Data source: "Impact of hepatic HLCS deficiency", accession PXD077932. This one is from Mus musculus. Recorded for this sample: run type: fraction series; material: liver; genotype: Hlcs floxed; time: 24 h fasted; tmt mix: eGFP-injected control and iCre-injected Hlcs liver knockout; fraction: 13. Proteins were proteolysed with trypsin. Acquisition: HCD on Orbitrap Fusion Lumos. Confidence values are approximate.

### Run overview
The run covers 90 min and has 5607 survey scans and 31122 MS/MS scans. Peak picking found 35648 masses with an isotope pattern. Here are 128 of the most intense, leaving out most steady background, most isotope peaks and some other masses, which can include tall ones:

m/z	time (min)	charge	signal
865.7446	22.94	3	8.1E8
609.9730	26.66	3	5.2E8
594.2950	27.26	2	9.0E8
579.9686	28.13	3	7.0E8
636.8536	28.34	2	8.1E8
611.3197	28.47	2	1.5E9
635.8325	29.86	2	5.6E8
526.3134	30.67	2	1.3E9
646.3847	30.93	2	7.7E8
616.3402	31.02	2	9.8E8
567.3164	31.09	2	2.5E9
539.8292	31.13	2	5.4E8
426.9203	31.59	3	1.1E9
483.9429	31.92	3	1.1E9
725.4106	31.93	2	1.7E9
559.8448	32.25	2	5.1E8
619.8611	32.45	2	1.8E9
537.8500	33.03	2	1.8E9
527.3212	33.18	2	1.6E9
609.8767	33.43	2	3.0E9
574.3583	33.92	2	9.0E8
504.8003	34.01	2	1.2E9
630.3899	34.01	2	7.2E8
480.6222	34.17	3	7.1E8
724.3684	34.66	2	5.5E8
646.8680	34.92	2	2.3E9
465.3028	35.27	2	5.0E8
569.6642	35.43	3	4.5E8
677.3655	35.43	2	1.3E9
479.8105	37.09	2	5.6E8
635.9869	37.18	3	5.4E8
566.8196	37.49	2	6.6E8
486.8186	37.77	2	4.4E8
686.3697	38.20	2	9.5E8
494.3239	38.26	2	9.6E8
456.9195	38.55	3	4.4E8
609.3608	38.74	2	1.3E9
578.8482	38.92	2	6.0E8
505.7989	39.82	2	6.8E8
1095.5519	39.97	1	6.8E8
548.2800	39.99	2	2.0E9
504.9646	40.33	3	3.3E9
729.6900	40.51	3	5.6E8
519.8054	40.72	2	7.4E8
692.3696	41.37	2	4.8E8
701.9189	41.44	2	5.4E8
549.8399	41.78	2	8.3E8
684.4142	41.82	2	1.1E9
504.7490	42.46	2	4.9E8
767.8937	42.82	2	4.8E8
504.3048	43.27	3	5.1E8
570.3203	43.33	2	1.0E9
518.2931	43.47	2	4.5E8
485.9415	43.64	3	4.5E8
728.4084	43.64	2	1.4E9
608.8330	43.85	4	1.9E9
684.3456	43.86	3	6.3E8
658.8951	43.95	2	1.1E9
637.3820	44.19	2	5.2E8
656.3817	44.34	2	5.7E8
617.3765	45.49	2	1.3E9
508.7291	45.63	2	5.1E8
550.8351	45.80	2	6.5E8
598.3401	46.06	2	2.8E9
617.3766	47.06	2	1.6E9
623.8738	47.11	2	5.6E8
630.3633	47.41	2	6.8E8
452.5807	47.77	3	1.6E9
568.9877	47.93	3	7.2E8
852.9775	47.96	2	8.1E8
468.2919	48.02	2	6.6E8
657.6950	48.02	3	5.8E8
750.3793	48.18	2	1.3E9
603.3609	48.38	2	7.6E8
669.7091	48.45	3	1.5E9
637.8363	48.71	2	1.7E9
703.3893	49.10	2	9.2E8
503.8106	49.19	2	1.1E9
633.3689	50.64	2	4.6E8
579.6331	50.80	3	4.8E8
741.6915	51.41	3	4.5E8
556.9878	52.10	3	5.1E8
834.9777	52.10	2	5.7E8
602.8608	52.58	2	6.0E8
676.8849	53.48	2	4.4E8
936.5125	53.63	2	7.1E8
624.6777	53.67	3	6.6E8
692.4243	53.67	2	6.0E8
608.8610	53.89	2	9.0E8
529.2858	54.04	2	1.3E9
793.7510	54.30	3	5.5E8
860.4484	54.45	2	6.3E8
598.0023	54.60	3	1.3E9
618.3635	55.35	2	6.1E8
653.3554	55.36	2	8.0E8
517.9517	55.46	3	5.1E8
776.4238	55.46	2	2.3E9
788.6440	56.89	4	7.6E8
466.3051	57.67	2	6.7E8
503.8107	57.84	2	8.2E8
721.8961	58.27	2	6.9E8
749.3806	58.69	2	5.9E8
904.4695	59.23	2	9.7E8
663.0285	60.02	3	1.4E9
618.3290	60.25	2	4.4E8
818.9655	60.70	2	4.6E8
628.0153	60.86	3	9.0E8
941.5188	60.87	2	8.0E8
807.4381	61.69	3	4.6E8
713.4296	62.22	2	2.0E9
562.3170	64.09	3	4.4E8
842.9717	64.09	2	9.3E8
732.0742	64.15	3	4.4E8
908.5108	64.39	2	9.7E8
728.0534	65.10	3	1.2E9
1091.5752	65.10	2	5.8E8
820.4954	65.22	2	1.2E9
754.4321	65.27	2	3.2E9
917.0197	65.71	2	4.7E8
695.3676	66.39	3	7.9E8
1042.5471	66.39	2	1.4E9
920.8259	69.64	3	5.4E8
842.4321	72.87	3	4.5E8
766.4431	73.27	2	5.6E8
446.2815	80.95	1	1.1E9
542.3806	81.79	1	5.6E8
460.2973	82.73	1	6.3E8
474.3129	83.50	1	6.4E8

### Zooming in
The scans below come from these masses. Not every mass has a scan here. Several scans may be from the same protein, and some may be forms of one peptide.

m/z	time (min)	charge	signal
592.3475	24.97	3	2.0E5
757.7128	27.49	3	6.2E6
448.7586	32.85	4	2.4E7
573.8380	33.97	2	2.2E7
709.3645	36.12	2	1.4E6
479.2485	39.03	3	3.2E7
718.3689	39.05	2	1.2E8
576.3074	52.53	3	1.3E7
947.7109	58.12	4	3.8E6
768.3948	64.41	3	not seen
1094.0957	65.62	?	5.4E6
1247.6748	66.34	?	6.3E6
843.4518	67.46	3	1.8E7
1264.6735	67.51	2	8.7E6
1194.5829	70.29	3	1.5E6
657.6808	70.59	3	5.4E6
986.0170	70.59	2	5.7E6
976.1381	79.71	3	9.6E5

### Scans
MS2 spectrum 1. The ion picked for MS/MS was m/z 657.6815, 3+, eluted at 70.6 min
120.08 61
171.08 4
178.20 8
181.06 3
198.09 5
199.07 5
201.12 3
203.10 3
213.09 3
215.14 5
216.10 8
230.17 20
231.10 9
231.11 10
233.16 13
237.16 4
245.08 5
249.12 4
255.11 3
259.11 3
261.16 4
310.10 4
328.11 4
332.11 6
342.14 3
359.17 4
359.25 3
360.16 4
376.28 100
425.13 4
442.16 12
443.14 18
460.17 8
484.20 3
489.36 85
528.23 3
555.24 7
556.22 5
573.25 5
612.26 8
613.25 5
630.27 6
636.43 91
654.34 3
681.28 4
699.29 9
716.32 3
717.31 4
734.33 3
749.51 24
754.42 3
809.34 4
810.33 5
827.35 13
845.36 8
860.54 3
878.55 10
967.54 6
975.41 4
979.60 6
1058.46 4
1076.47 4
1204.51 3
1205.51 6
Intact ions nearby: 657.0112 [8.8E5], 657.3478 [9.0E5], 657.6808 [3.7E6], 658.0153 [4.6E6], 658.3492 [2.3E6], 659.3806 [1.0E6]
Rank 1: QSEDLGSQFTEIFIK(+229.16), 0.99
From: General vesicular transport factor p115 (Uso1, Q9Z1Z0)
Peak identities:
ion	m/z
y1	376.28
y3	636.43
y2	489.36
immonium F	120.08
y4	749.51
cleaved tag	230.17
b4-NH3	443.14
b8-H2O	827.35
int IF-CO	233.16
b4-H2O	442.16
int FT-H2O	231.11
y5	878.55
b7-H2O	699.29
int TE	231.10
b6-H2O	612.26
b8	845.36
b4	460.17
b2	216.10
b5-H2O	555.24
y6	979.60
b6	630.27
int SED	332.11
b2-H2O	198.09
b2-NH3	199.07
b5-NH3	556.22
b5	573.25
b6-NH3	613.25
int ED	245.08
b3-NH3	328.11
int IF	261.16
int FT	249.12
b7	717.31
b9-NH3	975.41
int TE-CO	203.10
int TE-H2O	213.09
b11-H2O	1204.51
y5-H2O	860.54
y1-NH3	359.25

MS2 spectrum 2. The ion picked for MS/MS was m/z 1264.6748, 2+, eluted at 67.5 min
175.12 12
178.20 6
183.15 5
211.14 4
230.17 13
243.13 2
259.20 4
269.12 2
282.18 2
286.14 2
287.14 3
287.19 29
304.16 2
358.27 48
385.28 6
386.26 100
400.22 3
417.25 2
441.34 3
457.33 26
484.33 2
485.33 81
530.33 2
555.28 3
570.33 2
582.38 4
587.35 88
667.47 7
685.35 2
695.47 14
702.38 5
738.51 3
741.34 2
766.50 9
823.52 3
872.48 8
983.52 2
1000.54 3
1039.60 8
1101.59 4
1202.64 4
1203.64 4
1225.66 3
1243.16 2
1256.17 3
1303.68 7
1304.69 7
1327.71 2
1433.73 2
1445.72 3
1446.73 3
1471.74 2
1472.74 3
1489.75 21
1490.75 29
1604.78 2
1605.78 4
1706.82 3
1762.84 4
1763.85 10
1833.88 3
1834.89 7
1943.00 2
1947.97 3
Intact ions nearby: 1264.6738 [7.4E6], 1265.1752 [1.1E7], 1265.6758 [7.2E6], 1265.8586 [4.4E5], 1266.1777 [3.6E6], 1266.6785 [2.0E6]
Rank 1: (+229.16)-GVVPLAGTDGETTTQGLDGLLER, 0.99
From: Fructose-bisphosphate aldolase C (Aldoc, P05063)
Peak identities:
ion	m/z
b2	386.26
y5	587.35
b3	485.33
a2	358.27
b1	287.19
y14 13C	1490.75
a3	457.33
y14	1489.75
b5	695.47
cleaved tag	230.17
y1	175.12
b6	766.50
b9	1039.60
y8	872.48
a5	667.47
y12 13C	1304.69
y12	1303.68
y6	702.38
int PL-CO	183.15
a1	259.20
b4	582.38
y10	1101.59
y15 13C	1605.78
y11 13C	1203.64
y11	1202.64
y17	1762.84
int PL	211.14
y3-NH3	400.22
b11	1225.66
prec-NH3(2+)	1256.17
a6	738.51
b7	823.52
y18	1833.88
y9	1000.54
y2-NH3	287.14
int PLAGTD	555.28
y14-H2O 13C	1472.74
int PLA	282.18
y2	304.16
y6-NH3	685.35
y3	417.25
y15	1604.78
y9-NH3	983.52
int GLD	286.14
int LE	243.13
y4	530.33
y5-NH3	570.33
y14-H2O	1471.74

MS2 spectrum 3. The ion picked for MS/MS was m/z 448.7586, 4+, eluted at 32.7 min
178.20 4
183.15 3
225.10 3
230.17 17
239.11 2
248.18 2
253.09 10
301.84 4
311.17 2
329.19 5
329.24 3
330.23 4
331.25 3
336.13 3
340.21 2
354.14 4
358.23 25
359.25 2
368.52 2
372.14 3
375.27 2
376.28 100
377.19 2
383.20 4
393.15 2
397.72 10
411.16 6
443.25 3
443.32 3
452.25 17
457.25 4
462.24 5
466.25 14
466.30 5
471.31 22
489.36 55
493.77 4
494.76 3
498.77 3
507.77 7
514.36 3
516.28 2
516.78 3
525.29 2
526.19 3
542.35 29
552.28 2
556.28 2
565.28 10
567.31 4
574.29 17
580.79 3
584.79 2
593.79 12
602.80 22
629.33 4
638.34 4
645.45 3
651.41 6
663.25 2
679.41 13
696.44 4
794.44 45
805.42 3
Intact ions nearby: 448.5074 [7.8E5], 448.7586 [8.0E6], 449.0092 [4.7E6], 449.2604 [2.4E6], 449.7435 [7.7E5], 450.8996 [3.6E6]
Rank 1: (+229.16)-QLAHDHTDGVIK(+229.16), 0.99
From: Cytochrome P450 4A10 (Cyp4a10, O88833)
Peak identities:
ion	m/z
y1	376.28
y2	489.36
b5	794.44
b3	542.35
b1	358.23
b9(2+)	602.80
b2	471.31
b8(2+)	574.29
cleaved tag	230.17
b6(2+)	466.25
b4	679.41
b9-H2O(2+)	593.79
b5(2+)	397.72
b8-H2O(2+)	565.28
int HD	253.09
b7-H2O(2+)	507.77
a4	651.41
int HTDG	411.16
a1	330.23
b6-H2O(2+)	457.25
b8(3+)	383.20
int DHT	354.14
int HD-CO	225.10
a2	443.32
y4	645.45
int DHT-H2O	336.13
b7(2+)	516.78
a3	514.36
y1-NH3	359.25
int HT	239.11
b6(3+)	311.17
b4(2+)	340.21

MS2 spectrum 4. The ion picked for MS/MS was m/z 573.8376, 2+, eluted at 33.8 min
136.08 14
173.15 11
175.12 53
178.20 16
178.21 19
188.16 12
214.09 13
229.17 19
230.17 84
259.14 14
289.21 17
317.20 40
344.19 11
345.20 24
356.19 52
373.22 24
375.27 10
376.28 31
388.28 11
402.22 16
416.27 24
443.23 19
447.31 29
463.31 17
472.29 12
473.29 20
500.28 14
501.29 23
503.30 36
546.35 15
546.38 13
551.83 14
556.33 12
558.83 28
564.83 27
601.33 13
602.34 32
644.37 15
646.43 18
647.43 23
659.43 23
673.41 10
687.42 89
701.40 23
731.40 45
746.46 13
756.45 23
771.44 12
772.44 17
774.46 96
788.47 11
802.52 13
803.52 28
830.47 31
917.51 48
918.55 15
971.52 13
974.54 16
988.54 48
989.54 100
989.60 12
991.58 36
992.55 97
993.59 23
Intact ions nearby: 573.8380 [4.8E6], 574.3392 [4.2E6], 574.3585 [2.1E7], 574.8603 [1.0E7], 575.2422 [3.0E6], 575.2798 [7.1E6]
Rank 1: (+229.16)-SVSALSPTR, 0.99
From: Cytochrome P450 4A10 (Cyp4a10, O88833)
Peak identities:
ion	m/z
b6	774.46
b5	687.42
cleaved tag	230.17
y1	175.12
y3-NH3	356.19
y7	731.40
b1	317.20
b3	503.30
y8	830.47
prec-H2O(2+)	564.83
b2	416.27
y3	373.22
a5	659.43
b6-H2O	756.45
y4-NH3	443.23
a1	289.21
y6	644.37
y2-NH3	259.14
a6	746.46
b4-H2O	556.33
a2	388.28
Probable co-eluting peptide: (+229.16)-DGVTVAK(+229.16) [z=2] - y1 376.28, b2 402.22, y2 447.31, b3 501.29, y3 546.38, b4 602.34, y4 647.43, b5 701.40, b6 772.44, y6 803.52

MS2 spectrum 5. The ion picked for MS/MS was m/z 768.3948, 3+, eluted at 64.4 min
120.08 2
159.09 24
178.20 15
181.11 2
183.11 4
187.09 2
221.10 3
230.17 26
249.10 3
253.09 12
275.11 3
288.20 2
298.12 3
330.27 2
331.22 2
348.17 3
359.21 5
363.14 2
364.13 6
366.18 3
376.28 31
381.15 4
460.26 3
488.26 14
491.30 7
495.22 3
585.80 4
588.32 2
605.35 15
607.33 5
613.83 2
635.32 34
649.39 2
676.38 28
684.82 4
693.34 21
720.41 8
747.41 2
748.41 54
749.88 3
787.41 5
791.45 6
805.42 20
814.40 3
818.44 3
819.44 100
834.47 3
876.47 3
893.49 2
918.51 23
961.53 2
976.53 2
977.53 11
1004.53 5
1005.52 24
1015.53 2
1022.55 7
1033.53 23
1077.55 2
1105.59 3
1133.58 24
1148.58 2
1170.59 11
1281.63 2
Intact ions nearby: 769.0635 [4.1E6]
Rank 1: (+229.16)-EEFLAWQHDLEANDK(+229.16), 0.99
From: 5'-AMP-activated protein kinase subunit beta-1 (Prkab1, Q9R078)
Peak identities:
ion	m/z
b5	819.44
b4	748.41
b3	635.32
y1	376.28
y4	676.38
cleaved tag	230.17
b6	1005.52
b7	1133.58
immonium W	159.09
y6	918.51
y7	1033.53
b9(2+)	693.34
y5	805.42
y3	605.35
b2	488.26
int HD	253.09
y8	1170.59
a6	977.53
a4	720.41
y2	491.30
a5	791.45
a3	607.33
y5-H2O	787.41
b1	359.21
y8(2+)	585.80
b9-NH3(2+)	684.82
int QHD	381.15
b10(2+)	749.88
a7	1105.59
int HDLE	495.22
b11(2+)	814.40
int HDL	366.18
a2	460.26
y3-NH3	588.32
immonium F	120.08
y9-NH3	1281.63
a1	331.22
y7-H2O	1015.53

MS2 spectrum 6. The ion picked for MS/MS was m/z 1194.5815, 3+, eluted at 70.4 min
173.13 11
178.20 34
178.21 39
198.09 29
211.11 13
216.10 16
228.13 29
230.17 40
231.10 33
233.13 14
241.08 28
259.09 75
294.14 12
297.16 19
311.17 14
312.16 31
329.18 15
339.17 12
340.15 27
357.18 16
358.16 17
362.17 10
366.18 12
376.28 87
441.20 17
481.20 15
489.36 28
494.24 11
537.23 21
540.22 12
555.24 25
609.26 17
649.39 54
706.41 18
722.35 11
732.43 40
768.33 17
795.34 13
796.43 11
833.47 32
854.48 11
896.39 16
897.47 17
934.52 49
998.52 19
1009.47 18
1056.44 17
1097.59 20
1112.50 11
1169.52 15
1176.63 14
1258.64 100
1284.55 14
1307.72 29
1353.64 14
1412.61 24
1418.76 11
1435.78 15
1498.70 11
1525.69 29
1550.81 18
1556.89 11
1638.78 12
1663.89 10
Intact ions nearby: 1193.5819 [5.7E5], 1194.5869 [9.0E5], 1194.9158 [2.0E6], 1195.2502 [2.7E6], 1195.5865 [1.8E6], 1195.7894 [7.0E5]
Rank 1: EEVQSLLGDGSSITWDHLDQIPYTTM(+15.99)C(+57.02)IK(+229.16), 0.90
From: Cytochrome P450 4A10 (Cyp4a10, O88833)
Peak identities:
ion	m/z
y8	1258.64
y1	376.28
b2	259.09
y3	649.39
y6-CH4SO	934.52
y4-CH4SO	732.43
cleaved tag	230.17
a2	231.10
y5-CH4SO	833.47
y9-CH4SO	1307.72
b2-H2O	241.08
y2	489.36
b3-H2O	340.15
b5-H2O	555.24
y7-CH4SO	1097.59
y6	998.52
y11-CH4SO	1550.81
b3	358.16
y5	897.47
int EVQ	357.18
int QSL	329.18
y10-CH4SO	1435.78
int DHLD	481.20
int QSL-H2O	311.17
int DHL	366.18
int TWDH	540.22
int EVQ-H2O	339.17
int HLDQ	494.24
y4	796.43
y12-CH4SO	1663.89
int PYT	362.17

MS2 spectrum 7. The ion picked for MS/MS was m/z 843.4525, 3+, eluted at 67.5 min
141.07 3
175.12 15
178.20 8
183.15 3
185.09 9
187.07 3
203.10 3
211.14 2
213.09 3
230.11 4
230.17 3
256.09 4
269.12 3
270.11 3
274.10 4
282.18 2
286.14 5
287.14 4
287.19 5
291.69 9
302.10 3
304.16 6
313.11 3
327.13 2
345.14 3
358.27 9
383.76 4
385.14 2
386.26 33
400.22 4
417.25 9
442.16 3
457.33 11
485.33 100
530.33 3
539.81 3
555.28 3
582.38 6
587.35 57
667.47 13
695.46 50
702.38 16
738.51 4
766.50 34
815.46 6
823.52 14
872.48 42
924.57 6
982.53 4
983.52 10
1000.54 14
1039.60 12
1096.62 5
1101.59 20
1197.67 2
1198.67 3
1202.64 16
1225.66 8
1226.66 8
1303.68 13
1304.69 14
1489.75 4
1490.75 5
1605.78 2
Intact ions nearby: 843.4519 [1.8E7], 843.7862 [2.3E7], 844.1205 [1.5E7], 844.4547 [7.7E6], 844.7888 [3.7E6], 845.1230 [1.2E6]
The same neutral mass as scan 2, in a different charge state and at about the same time. Shared peaks include scan 2's y5, y6, y8, y9, y10, y11, y12 and y14.
Rank 1: (+229.16)-GVVPLAGTDGETTTQGLDGLLER, 0.99
From: Fructose-bisphosphate aldolase C (Aldoc, P05063)
Peak identities:
ion	m/z
b3	485.33
y5	587.35
b5	695.46
y8	872.48
b6	766.50
b2	386.26
y10	1101.59
y6	702.38
y11	1202.64
y1	175.12
y12 13C	1304.69
y9	1000.54
b7	823.52
y12	1303.68
a5	667.47
b9	1039.60
a3	457.33
y9-NH3	983.52
a2	358.27
int TT-H2O	185.09
y3	417.25
b11 13C	1226.66
b11	1225.66
b4	582.38
y7	815.46
y2	304.16
b8	924.57
b1	287.19
y14 13C	1490.75
int GLD	286.14
b10	1096.62
int GTD	274.10
a6	738.51
y9-H2O	982.53
y2-NH3	287.14
y14	1489.75
int GTD-H2O	256.09
y3-NH3	400.22
int TQ	230.11
int GE	187.07
int PLAGTD	555.28
a11 13C	1198.67
int PL-CO	183.15
cleaved tag	230.17
int AGTD	345.14
int DGE	302.10
y4	530.33
int TT	203.10
int PL	211.14
int PLA	282.18
a11	1197.67

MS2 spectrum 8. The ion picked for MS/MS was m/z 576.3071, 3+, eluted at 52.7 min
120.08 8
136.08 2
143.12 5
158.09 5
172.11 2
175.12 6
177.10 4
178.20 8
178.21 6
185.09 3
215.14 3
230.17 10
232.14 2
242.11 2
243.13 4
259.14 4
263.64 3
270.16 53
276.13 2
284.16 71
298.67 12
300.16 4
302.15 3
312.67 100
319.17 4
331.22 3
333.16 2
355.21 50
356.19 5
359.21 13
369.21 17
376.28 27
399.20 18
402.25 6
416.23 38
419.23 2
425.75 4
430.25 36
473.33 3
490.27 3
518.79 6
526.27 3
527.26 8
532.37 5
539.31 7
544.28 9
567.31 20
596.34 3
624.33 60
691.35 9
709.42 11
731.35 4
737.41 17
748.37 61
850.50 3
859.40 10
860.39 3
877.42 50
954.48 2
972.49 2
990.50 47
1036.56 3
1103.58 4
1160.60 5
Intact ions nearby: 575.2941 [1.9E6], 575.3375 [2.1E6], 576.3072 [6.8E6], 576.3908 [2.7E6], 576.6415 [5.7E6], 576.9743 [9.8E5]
Rank 1: (+229.16)-EAHGILEGFQPSGR, 0.99
From: Phosphatidylinositol-glycan-specific phospholipase D (Gpld1, Q8VCU2)
Peak identities:
ion	m/z
b4(2+)	312.67
b3(2+)	284.16
y7	748.37
b4	624.33
y8	877.42
y9	990.50
y4	416.23
b2	430.25
b3	567.31
y4-NH3	399.20
b5	737.41
b5(2+)	369.21
b1	359.21
a5	709.42
cleaved tag	230.17
y8-H2O	859.40
y6	691.35
y5	544.28
y5-NH3	527.26
immonium F	120.08
a3	539.31
a2	402.25
b8(2+)	518.79
y1	175.12
y11	1160.60
y1-NH3	158.09
b6(2+)	425.75
y10	1103.58
int LEG	300.16
y3	319.17
int LE	243.13
y7-NH3	731.35
b8	1036.56
a1	331.22
y3-NH3	302.15
int LE-CO	215.14
b7(2+)	490.27
y5-H2O	526.27
y5-H2O(2+)	263.64
a4	596.34
y8-NH3	860.39
b6	850.50
int PS	185.09
int GFQ	333.16
int FQ	276.13
y2	232.14
int PSG	242.11
y9-H2O	972.49

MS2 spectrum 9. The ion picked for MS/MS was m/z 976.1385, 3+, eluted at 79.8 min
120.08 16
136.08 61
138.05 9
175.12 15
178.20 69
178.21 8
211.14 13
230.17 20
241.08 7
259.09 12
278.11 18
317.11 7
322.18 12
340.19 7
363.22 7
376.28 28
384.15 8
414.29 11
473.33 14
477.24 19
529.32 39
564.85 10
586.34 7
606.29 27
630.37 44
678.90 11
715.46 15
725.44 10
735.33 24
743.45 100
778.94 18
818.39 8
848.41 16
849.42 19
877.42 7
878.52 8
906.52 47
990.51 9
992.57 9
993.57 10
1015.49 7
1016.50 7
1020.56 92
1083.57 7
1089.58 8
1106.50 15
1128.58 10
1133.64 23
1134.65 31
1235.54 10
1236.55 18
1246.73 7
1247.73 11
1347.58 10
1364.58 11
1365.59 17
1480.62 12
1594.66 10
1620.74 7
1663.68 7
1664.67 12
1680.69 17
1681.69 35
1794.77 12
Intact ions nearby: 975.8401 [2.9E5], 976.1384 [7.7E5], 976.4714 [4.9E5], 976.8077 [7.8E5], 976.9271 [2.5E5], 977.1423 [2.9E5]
Rank 1: (+229.16)-ALDTLYNIISNDEEEELEENSTR, 0.99
From: General vesicular transport factor p115 (Uso1, Q9Z1Z0)
Peak identities:
ion	m/z
b5	743.45
b7	1020.56
immonium Y	136.08
b6	906.52
b4	630.37
b3	529.32
y14 13C	1681.69
b8 13C	1134.65
y5	606.29
y6	735.33
b8	1133.64
cleaved tag	230.17
y4	477.24
int YN	278.11
y14	1680.69
y11 13C	1365.59
y7	848.41
y1	175.12
a5	715.46
y9	1106.50
y14-NH3 13C	1664.67
int EE	259.09
y11	1364.58
b2	414.29
b5-H2O	725.44
a7 13C	993.57
y10	1235.54
a7	992.57
a6	878.52
y14-NH3	1663.68
int SND	317.11
int EE-H2O	241.08
b9	1246.73

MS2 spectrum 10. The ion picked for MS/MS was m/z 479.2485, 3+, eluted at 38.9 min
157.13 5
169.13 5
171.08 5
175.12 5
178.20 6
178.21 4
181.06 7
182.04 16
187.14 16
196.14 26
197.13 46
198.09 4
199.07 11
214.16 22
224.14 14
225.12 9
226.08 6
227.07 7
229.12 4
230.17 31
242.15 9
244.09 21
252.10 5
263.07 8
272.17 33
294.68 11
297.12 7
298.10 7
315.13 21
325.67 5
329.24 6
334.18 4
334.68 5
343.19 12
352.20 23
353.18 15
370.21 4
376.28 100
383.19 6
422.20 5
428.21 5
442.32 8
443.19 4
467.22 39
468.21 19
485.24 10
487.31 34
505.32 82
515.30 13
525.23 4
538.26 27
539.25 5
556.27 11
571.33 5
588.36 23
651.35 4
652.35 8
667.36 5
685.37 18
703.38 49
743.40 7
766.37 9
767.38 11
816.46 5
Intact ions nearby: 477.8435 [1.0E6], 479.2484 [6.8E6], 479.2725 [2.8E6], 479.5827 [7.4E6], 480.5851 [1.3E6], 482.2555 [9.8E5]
Rank 1: QIQDAIDM(+15.99)EK(+229.16), 0.99
From: ATP synthase peripheral stalk subunit b, mitochondrial (Atp5pb, Q9CQQ7)
Peak identities:
ion	m/z
y1	376.28
y2	505.32
y4-CH4SO	703.38
b4-H2O	467.22
y2-H2O	487.31
cleaved tag	230.17
b5-H2O	538.26
y3-CH4SO	588.36
b3-H2O	352.20
a2	214.16
int QDA	315.13
int QD	244.09
b4-NH3	468.21
b3-NH3	353.18
b2-H2O	224.14
b5	556.27
y4	767.38
b4	485.24
b2	242.15
b7-H2O	766.37
b2-NH3	225.12
int DM(+15.99)	263.07
y3	652.35
b5-NH3	539.25
int IQDA	428.21
y5-CH4SO	816.46
b6-H2O	651.35
int ID	229.12
b3	370.21

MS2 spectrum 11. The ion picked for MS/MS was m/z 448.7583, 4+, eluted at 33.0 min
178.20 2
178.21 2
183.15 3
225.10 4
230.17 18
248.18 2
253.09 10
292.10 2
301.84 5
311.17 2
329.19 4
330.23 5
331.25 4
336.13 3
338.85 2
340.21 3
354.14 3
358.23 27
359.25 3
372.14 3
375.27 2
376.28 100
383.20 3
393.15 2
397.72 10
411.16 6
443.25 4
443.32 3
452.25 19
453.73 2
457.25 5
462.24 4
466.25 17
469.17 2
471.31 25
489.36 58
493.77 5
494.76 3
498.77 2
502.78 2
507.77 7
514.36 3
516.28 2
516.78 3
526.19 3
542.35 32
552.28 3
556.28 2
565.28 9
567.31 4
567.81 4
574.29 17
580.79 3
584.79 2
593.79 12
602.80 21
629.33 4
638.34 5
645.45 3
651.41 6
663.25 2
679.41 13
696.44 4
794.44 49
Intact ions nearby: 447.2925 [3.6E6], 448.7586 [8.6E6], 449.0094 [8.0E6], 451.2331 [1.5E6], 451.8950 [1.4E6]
Same precursor as scan 3 and at about the same time. The peaks in common include that scan's b6(3+), b7(2+), b8(2+), b8(3+), b9(2+), y1, y2 and y4.
Rank 1: (+229.16)-QLAHDHTDGVIK(+229.16), 0.99
From: Cytochrome P450 4A10 (Cyp4a10, O88833)
Peak identities:
ion	m/z
y1	376.28
y2	489.36
b5	794.44
b3	542.35
b1	358.23
b2	471.31
b9(2+)	602.80
cleaved tag	230.17
b8(2+)	574.29
b6(2+)	466.25
b4	679.41
b9-H2O(2+)	593.79
int HD	253.09
b5(2+)	397.72
b8-H2O(2+)	565.28
b7-H2O(2+)	507.77
a4	651.41
int HTDG	411.16
a1	330.23
b6-H2O(2+)	457.25
int HD-CO	225.10
b7(2+)	516.78
a2	443.32
int DHT	354.14
y4	645.45
b8(3+)	383.20
a3	514.36
b4(2+)	340.21
y1-NH3	359.25
int DHT-H2O	336.13
int DHTD	469.17
b6(3+)	311.17

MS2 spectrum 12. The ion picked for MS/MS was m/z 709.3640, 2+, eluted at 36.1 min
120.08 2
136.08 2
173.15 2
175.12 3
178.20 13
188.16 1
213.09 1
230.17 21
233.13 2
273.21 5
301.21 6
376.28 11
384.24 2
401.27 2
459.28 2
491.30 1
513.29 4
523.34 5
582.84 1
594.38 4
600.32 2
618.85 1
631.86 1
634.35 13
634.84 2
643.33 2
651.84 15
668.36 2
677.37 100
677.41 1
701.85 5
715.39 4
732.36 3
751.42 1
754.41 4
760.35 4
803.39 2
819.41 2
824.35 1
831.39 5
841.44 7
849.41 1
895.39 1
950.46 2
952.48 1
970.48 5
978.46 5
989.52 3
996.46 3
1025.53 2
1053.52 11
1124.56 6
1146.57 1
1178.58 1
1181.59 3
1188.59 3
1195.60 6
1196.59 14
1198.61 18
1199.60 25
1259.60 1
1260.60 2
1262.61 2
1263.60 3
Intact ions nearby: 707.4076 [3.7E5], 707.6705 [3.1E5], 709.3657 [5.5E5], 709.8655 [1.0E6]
Rank 1: (+229.16)-AM(+15.99)ESC(+57.02)AFK(+229.16), 0.90
From: Mitochondrial import inner membrane translocase subunit Tim22 (Timm22, Q9CQ85)
Peak identities:
ion	m/z
prec-CH4SO(2+)	677.37
cleaved tag	230.17
y7-CH4SO	1053.52
y1	376.28
y5	841.44
b1	301.21
y2	523.34
a1	273.21
b6-CH4SO	831.39
y6	970.48
b7-CH4SO	978.46
y4	754.41
b3-CH4SO	513.29
y3	594.38
b5-CH4SO	760.35
b4-CH4SO	600.32
b2-CH4SO	384.24
immonium F	120.08
y6-H2O	952.48
b6	895.39
b5	824.35

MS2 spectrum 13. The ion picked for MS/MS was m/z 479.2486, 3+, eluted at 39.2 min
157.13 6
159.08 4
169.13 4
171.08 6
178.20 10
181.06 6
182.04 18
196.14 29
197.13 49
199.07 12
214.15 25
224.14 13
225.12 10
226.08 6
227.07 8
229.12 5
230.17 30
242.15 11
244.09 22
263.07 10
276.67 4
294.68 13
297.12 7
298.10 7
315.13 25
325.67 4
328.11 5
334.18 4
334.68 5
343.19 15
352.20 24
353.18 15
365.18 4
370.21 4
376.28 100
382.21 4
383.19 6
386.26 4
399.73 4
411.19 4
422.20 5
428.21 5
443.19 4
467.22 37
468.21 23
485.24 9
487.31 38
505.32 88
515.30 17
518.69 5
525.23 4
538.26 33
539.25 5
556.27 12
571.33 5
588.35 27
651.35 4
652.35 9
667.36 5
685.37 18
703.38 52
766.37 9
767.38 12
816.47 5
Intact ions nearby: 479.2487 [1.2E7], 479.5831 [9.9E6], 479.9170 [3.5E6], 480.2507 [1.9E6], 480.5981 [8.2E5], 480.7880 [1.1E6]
Same precursor as scan 10 and at about the same time. The peaks in common include scan 10's b2, b3, b4, b5, y1, y2, y3 and y4.
Rank 1: QIQDAIDM(+15.99)EK(+229.16), 0.99
From: ATP synthase peripheral stalk subunit b, mitochondrial (Atp5pb, Q9CQQ7)
Peak identities:
ion	m/z
y1	376.28
y2	505.32
y4-CH4SO	703.38
y2-H2O	487.31
b4-H2O	467.22
b5-H2O	538.26
cleaved tag	230.17
y3-CH4SO	588.35
int QDA	315.13
a2	214.15
b3-H2O	352.20
b4-NH3	468.21
int QD	244.09
b3-NH3	353.18
b2-H2O	224.14
y4	767.38
b5	556.27
b2	242.15
int DM(+15.99)	263.07
b2-NH3	225.12
b7-H2O	766.37
b4	485.24
y3	652.35
int ID	229.12
int IQDA	428.21
b5-NH3	539.25
y5-CH4SO	816.47
b3	370.21
b6-H2O	651.35

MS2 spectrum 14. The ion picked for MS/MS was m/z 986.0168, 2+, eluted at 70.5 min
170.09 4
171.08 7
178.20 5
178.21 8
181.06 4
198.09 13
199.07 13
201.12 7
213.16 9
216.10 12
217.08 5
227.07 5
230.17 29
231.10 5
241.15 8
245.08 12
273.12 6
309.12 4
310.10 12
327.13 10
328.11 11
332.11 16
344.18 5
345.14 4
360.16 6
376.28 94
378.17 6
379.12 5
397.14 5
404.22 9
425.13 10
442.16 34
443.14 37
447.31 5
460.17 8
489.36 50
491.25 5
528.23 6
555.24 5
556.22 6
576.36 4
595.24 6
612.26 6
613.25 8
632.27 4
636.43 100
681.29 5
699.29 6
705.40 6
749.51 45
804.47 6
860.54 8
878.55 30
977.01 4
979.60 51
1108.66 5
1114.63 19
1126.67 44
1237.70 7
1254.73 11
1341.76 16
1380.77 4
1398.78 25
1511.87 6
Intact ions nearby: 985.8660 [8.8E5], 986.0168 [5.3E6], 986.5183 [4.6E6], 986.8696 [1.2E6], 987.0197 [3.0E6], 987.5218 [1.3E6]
The same neutral mass as scan 1, in a different charge state and at about the same time. The peaks in common include scan 1's b2, b4, y1, y2, y3, y4, y5 and y6.
Rank 1: QSEDLGSQFTEIFIK(+229.16), 0.99
From: General vesicular transport factor p115 (Uso1, Q9Z1Z0)
Peak identities:
ion	m/z
y3	636.43
y1	376.28
y6	979.60
y2	489.36
y4	749.51
y7	1126.67
b4-NH3	443.14
b4-H2O	442.16
y5	878.55
cleaved tag	230.17
y10	1398.78
int SED	332.11
y9	1341.76
b2-NH3	199.07
b2-H2O	198.09
int ED	245.08
b2	216.10
y8	1254.73
b3-NH3	328.11
b3-H2O	327.13
b4	460.17
b6-NH3	613.25
y5-H2O	860.54
y8-NH3	1237.70
b5-NH3	556.22
int FTE-H2O	360.16
b6-H2O	612.26
int GSQ	273.12
y11	1511.87
b7-H2O	699.29
int FTE	378.17
int TEI	344.18
int FTEI	491.25
b5-H2O	555.24
int SE	217.08
int TE	231.10
y7-H2O	1108.66
int ED-H2O	227.07
y10-H2O	1380.77
b3	345.14
prec-H2O(2+)	977.01

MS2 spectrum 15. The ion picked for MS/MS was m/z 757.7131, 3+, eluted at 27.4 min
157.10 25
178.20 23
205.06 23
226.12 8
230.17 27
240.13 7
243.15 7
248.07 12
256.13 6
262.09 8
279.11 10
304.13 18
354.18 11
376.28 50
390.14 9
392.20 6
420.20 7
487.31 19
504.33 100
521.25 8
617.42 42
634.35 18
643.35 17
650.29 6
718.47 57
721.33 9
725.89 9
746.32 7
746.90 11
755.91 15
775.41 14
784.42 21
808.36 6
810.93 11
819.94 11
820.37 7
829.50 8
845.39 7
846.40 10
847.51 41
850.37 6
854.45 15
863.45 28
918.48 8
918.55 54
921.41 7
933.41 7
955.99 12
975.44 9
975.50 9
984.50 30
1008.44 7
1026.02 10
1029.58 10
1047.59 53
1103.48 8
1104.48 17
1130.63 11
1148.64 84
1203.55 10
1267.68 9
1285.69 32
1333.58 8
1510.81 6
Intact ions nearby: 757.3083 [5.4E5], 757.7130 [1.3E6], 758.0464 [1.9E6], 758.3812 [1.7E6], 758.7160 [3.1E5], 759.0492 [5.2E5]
Rank 1: GVM(+15.99)GGQSAGPQHTEAETIQK(+229.16), 0.99
From: General vesicular transport factor p115 (Uso1, Q9Z1Z0)
Peak identities:
ion	m/z
y2	504.33
y8	1148.64
y4	718.47
y6	918.55
y7	1047.59
y1	376.28
y3	617.42
y5	847.51
y9	1285.69
y17(2+)	984.50
y14(2+)	863.45
cleaved tag	230.17
b2	157.10
int M(+15.99)G	205.06
y12(2+)	784.42
y2-NH3	487.31
y9-H2O(2+)	634.35
b3	304.13
y9(2+)	643.35
y11(2+)	755.91
y14-H2O(2+)	854.45
y12-H2O(2+)	775.41
y16(2+)	955.99
y13(2+)	819.94
y11-H2O(2+)	746.90
b5-CH4SO	354.18
y13-H2O(2+)	810.93
y8-H2O	1130.63
y7-H2O	1029.58
y17-H2O(2+)	975.50
y9-H2O	1267.68
int M(+15.99)GGQ	390.14
int PQ	226.12
y15-H2O(2+)	918.48
y5-H2O	829.50
int M(+15.99)GG	262.09
b3-CH4SO	240.13
int GPQH	420.20
y11	1510.81

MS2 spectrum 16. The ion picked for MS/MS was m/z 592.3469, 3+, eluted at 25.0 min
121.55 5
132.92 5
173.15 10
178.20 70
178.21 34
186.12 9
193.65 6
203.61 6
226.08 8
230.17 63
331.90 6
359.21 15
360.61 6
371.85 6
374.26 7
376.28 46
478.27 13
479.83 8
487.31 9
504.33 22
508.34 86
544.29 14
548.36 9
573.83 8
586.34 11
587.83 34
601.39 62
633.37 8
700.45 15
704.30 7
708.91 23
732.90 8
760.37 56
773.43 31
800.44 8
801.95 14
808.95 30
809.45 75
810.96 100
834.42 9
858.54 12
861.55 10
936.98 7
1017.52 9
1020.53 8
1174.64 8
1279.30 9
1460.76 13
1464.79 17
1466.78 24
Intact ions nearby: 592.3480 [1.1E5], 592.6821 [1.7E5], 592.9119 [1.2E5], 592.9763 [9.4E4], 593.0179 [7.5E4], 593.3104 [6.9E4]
Rank 1: (+229.16)-EGQTDGK(+229.16)PQK(+229.16), 0.99
From: WASH complex subunit 2 (Washc2, Q6PGL7)
Peak identities:
ion	m/z
y5(2+)	508.34
cleaved tag	230.17
y3	601.39
b5	760.37
y1	376.28
b7(2+)	587.83
y9(2+)	708.91
y2	504.33
b1	359.21
b3	544.29
prec-H2O(3+)	586.34
y2-NH3	487.31
y4(2+)	479.83
b7	1174.64

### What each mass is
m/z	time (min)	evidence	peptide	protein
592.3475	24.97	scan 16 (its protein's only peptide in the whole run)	(+229.16)-EGQTDGK(+229.16)PQK(+229.16)	Washc2 (rests on one peptide)
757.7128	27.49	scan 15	GVM(+15.99)GGQSAGPQHTEAETIQK(+229.16)	Uso1
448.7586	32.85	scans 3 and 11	(+229.16)-QLAHDHTDGVIK(+229.16)	Cyp4a10
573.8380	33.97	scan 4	(+229.16)-SVSALSPTR	Cyp4a10
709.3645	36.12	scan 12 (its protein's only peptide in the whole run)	(+229.16)-AM(+15.99)ESC(+57.02)AFK(+229.16)	Timm22 (rests on one peptide)
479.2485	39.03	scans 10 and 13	QIQDAIDM(+15.99)EK(+229.16)	Atp5pb
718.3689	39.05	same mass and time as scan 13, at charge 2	QIQDAIDM(+15.99)EK(+229.16)	Atp5pb
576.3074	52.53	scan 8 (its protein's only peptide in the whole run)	(+229.16)-EAHGILEGFQPSGR	Gpld1 (rests on one peptide)
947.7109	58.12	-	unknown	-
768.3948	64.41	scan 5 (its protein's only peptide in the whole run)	(+229.16)-EEFLAWQHDLEANDK(+229.16)	Prkab1 (rests on one peptide)
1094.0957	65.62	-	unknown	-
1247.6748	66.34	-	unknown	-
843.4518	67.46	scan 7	(+229.16)-GVVPLAGTDGETTTQGLDGLLER	Aldoc
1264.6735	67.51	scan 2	(+229.16)-GVVPLAGTDGETTTQGLDGLLER	Aldoc
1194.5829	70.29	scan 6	EEVQSLLGDGSSITWDHLDQIPYTTM(+15.99)C(+57.02)IK(+229.16)	Cyp4a10
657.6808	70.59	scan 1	QSEDLGSQFTEIFIK(+229.16)	Uso1
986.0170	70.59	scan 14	QSEDLGSQFTEIFIK(+229.16)	Uso1
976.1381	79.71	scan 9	(+229.16)-ALDTLYNIISNDEEEELEENSTR	Uso1

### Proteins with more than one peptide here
- Scans 1, 9, 14 and 15: 3 peptides of General vesicular transport factor p115 (Uso1, Q9Z1Z0). These scans cover residues 6-25 and 82-119 of its 959 residues.
- Scans 3, 4, 6 and 11: 3 peptides of Cytochrome P450 4A10 (Cyp4a10, O88833). These scans cover residues 2-10, 256-267 and 348-376 of its 509 residues.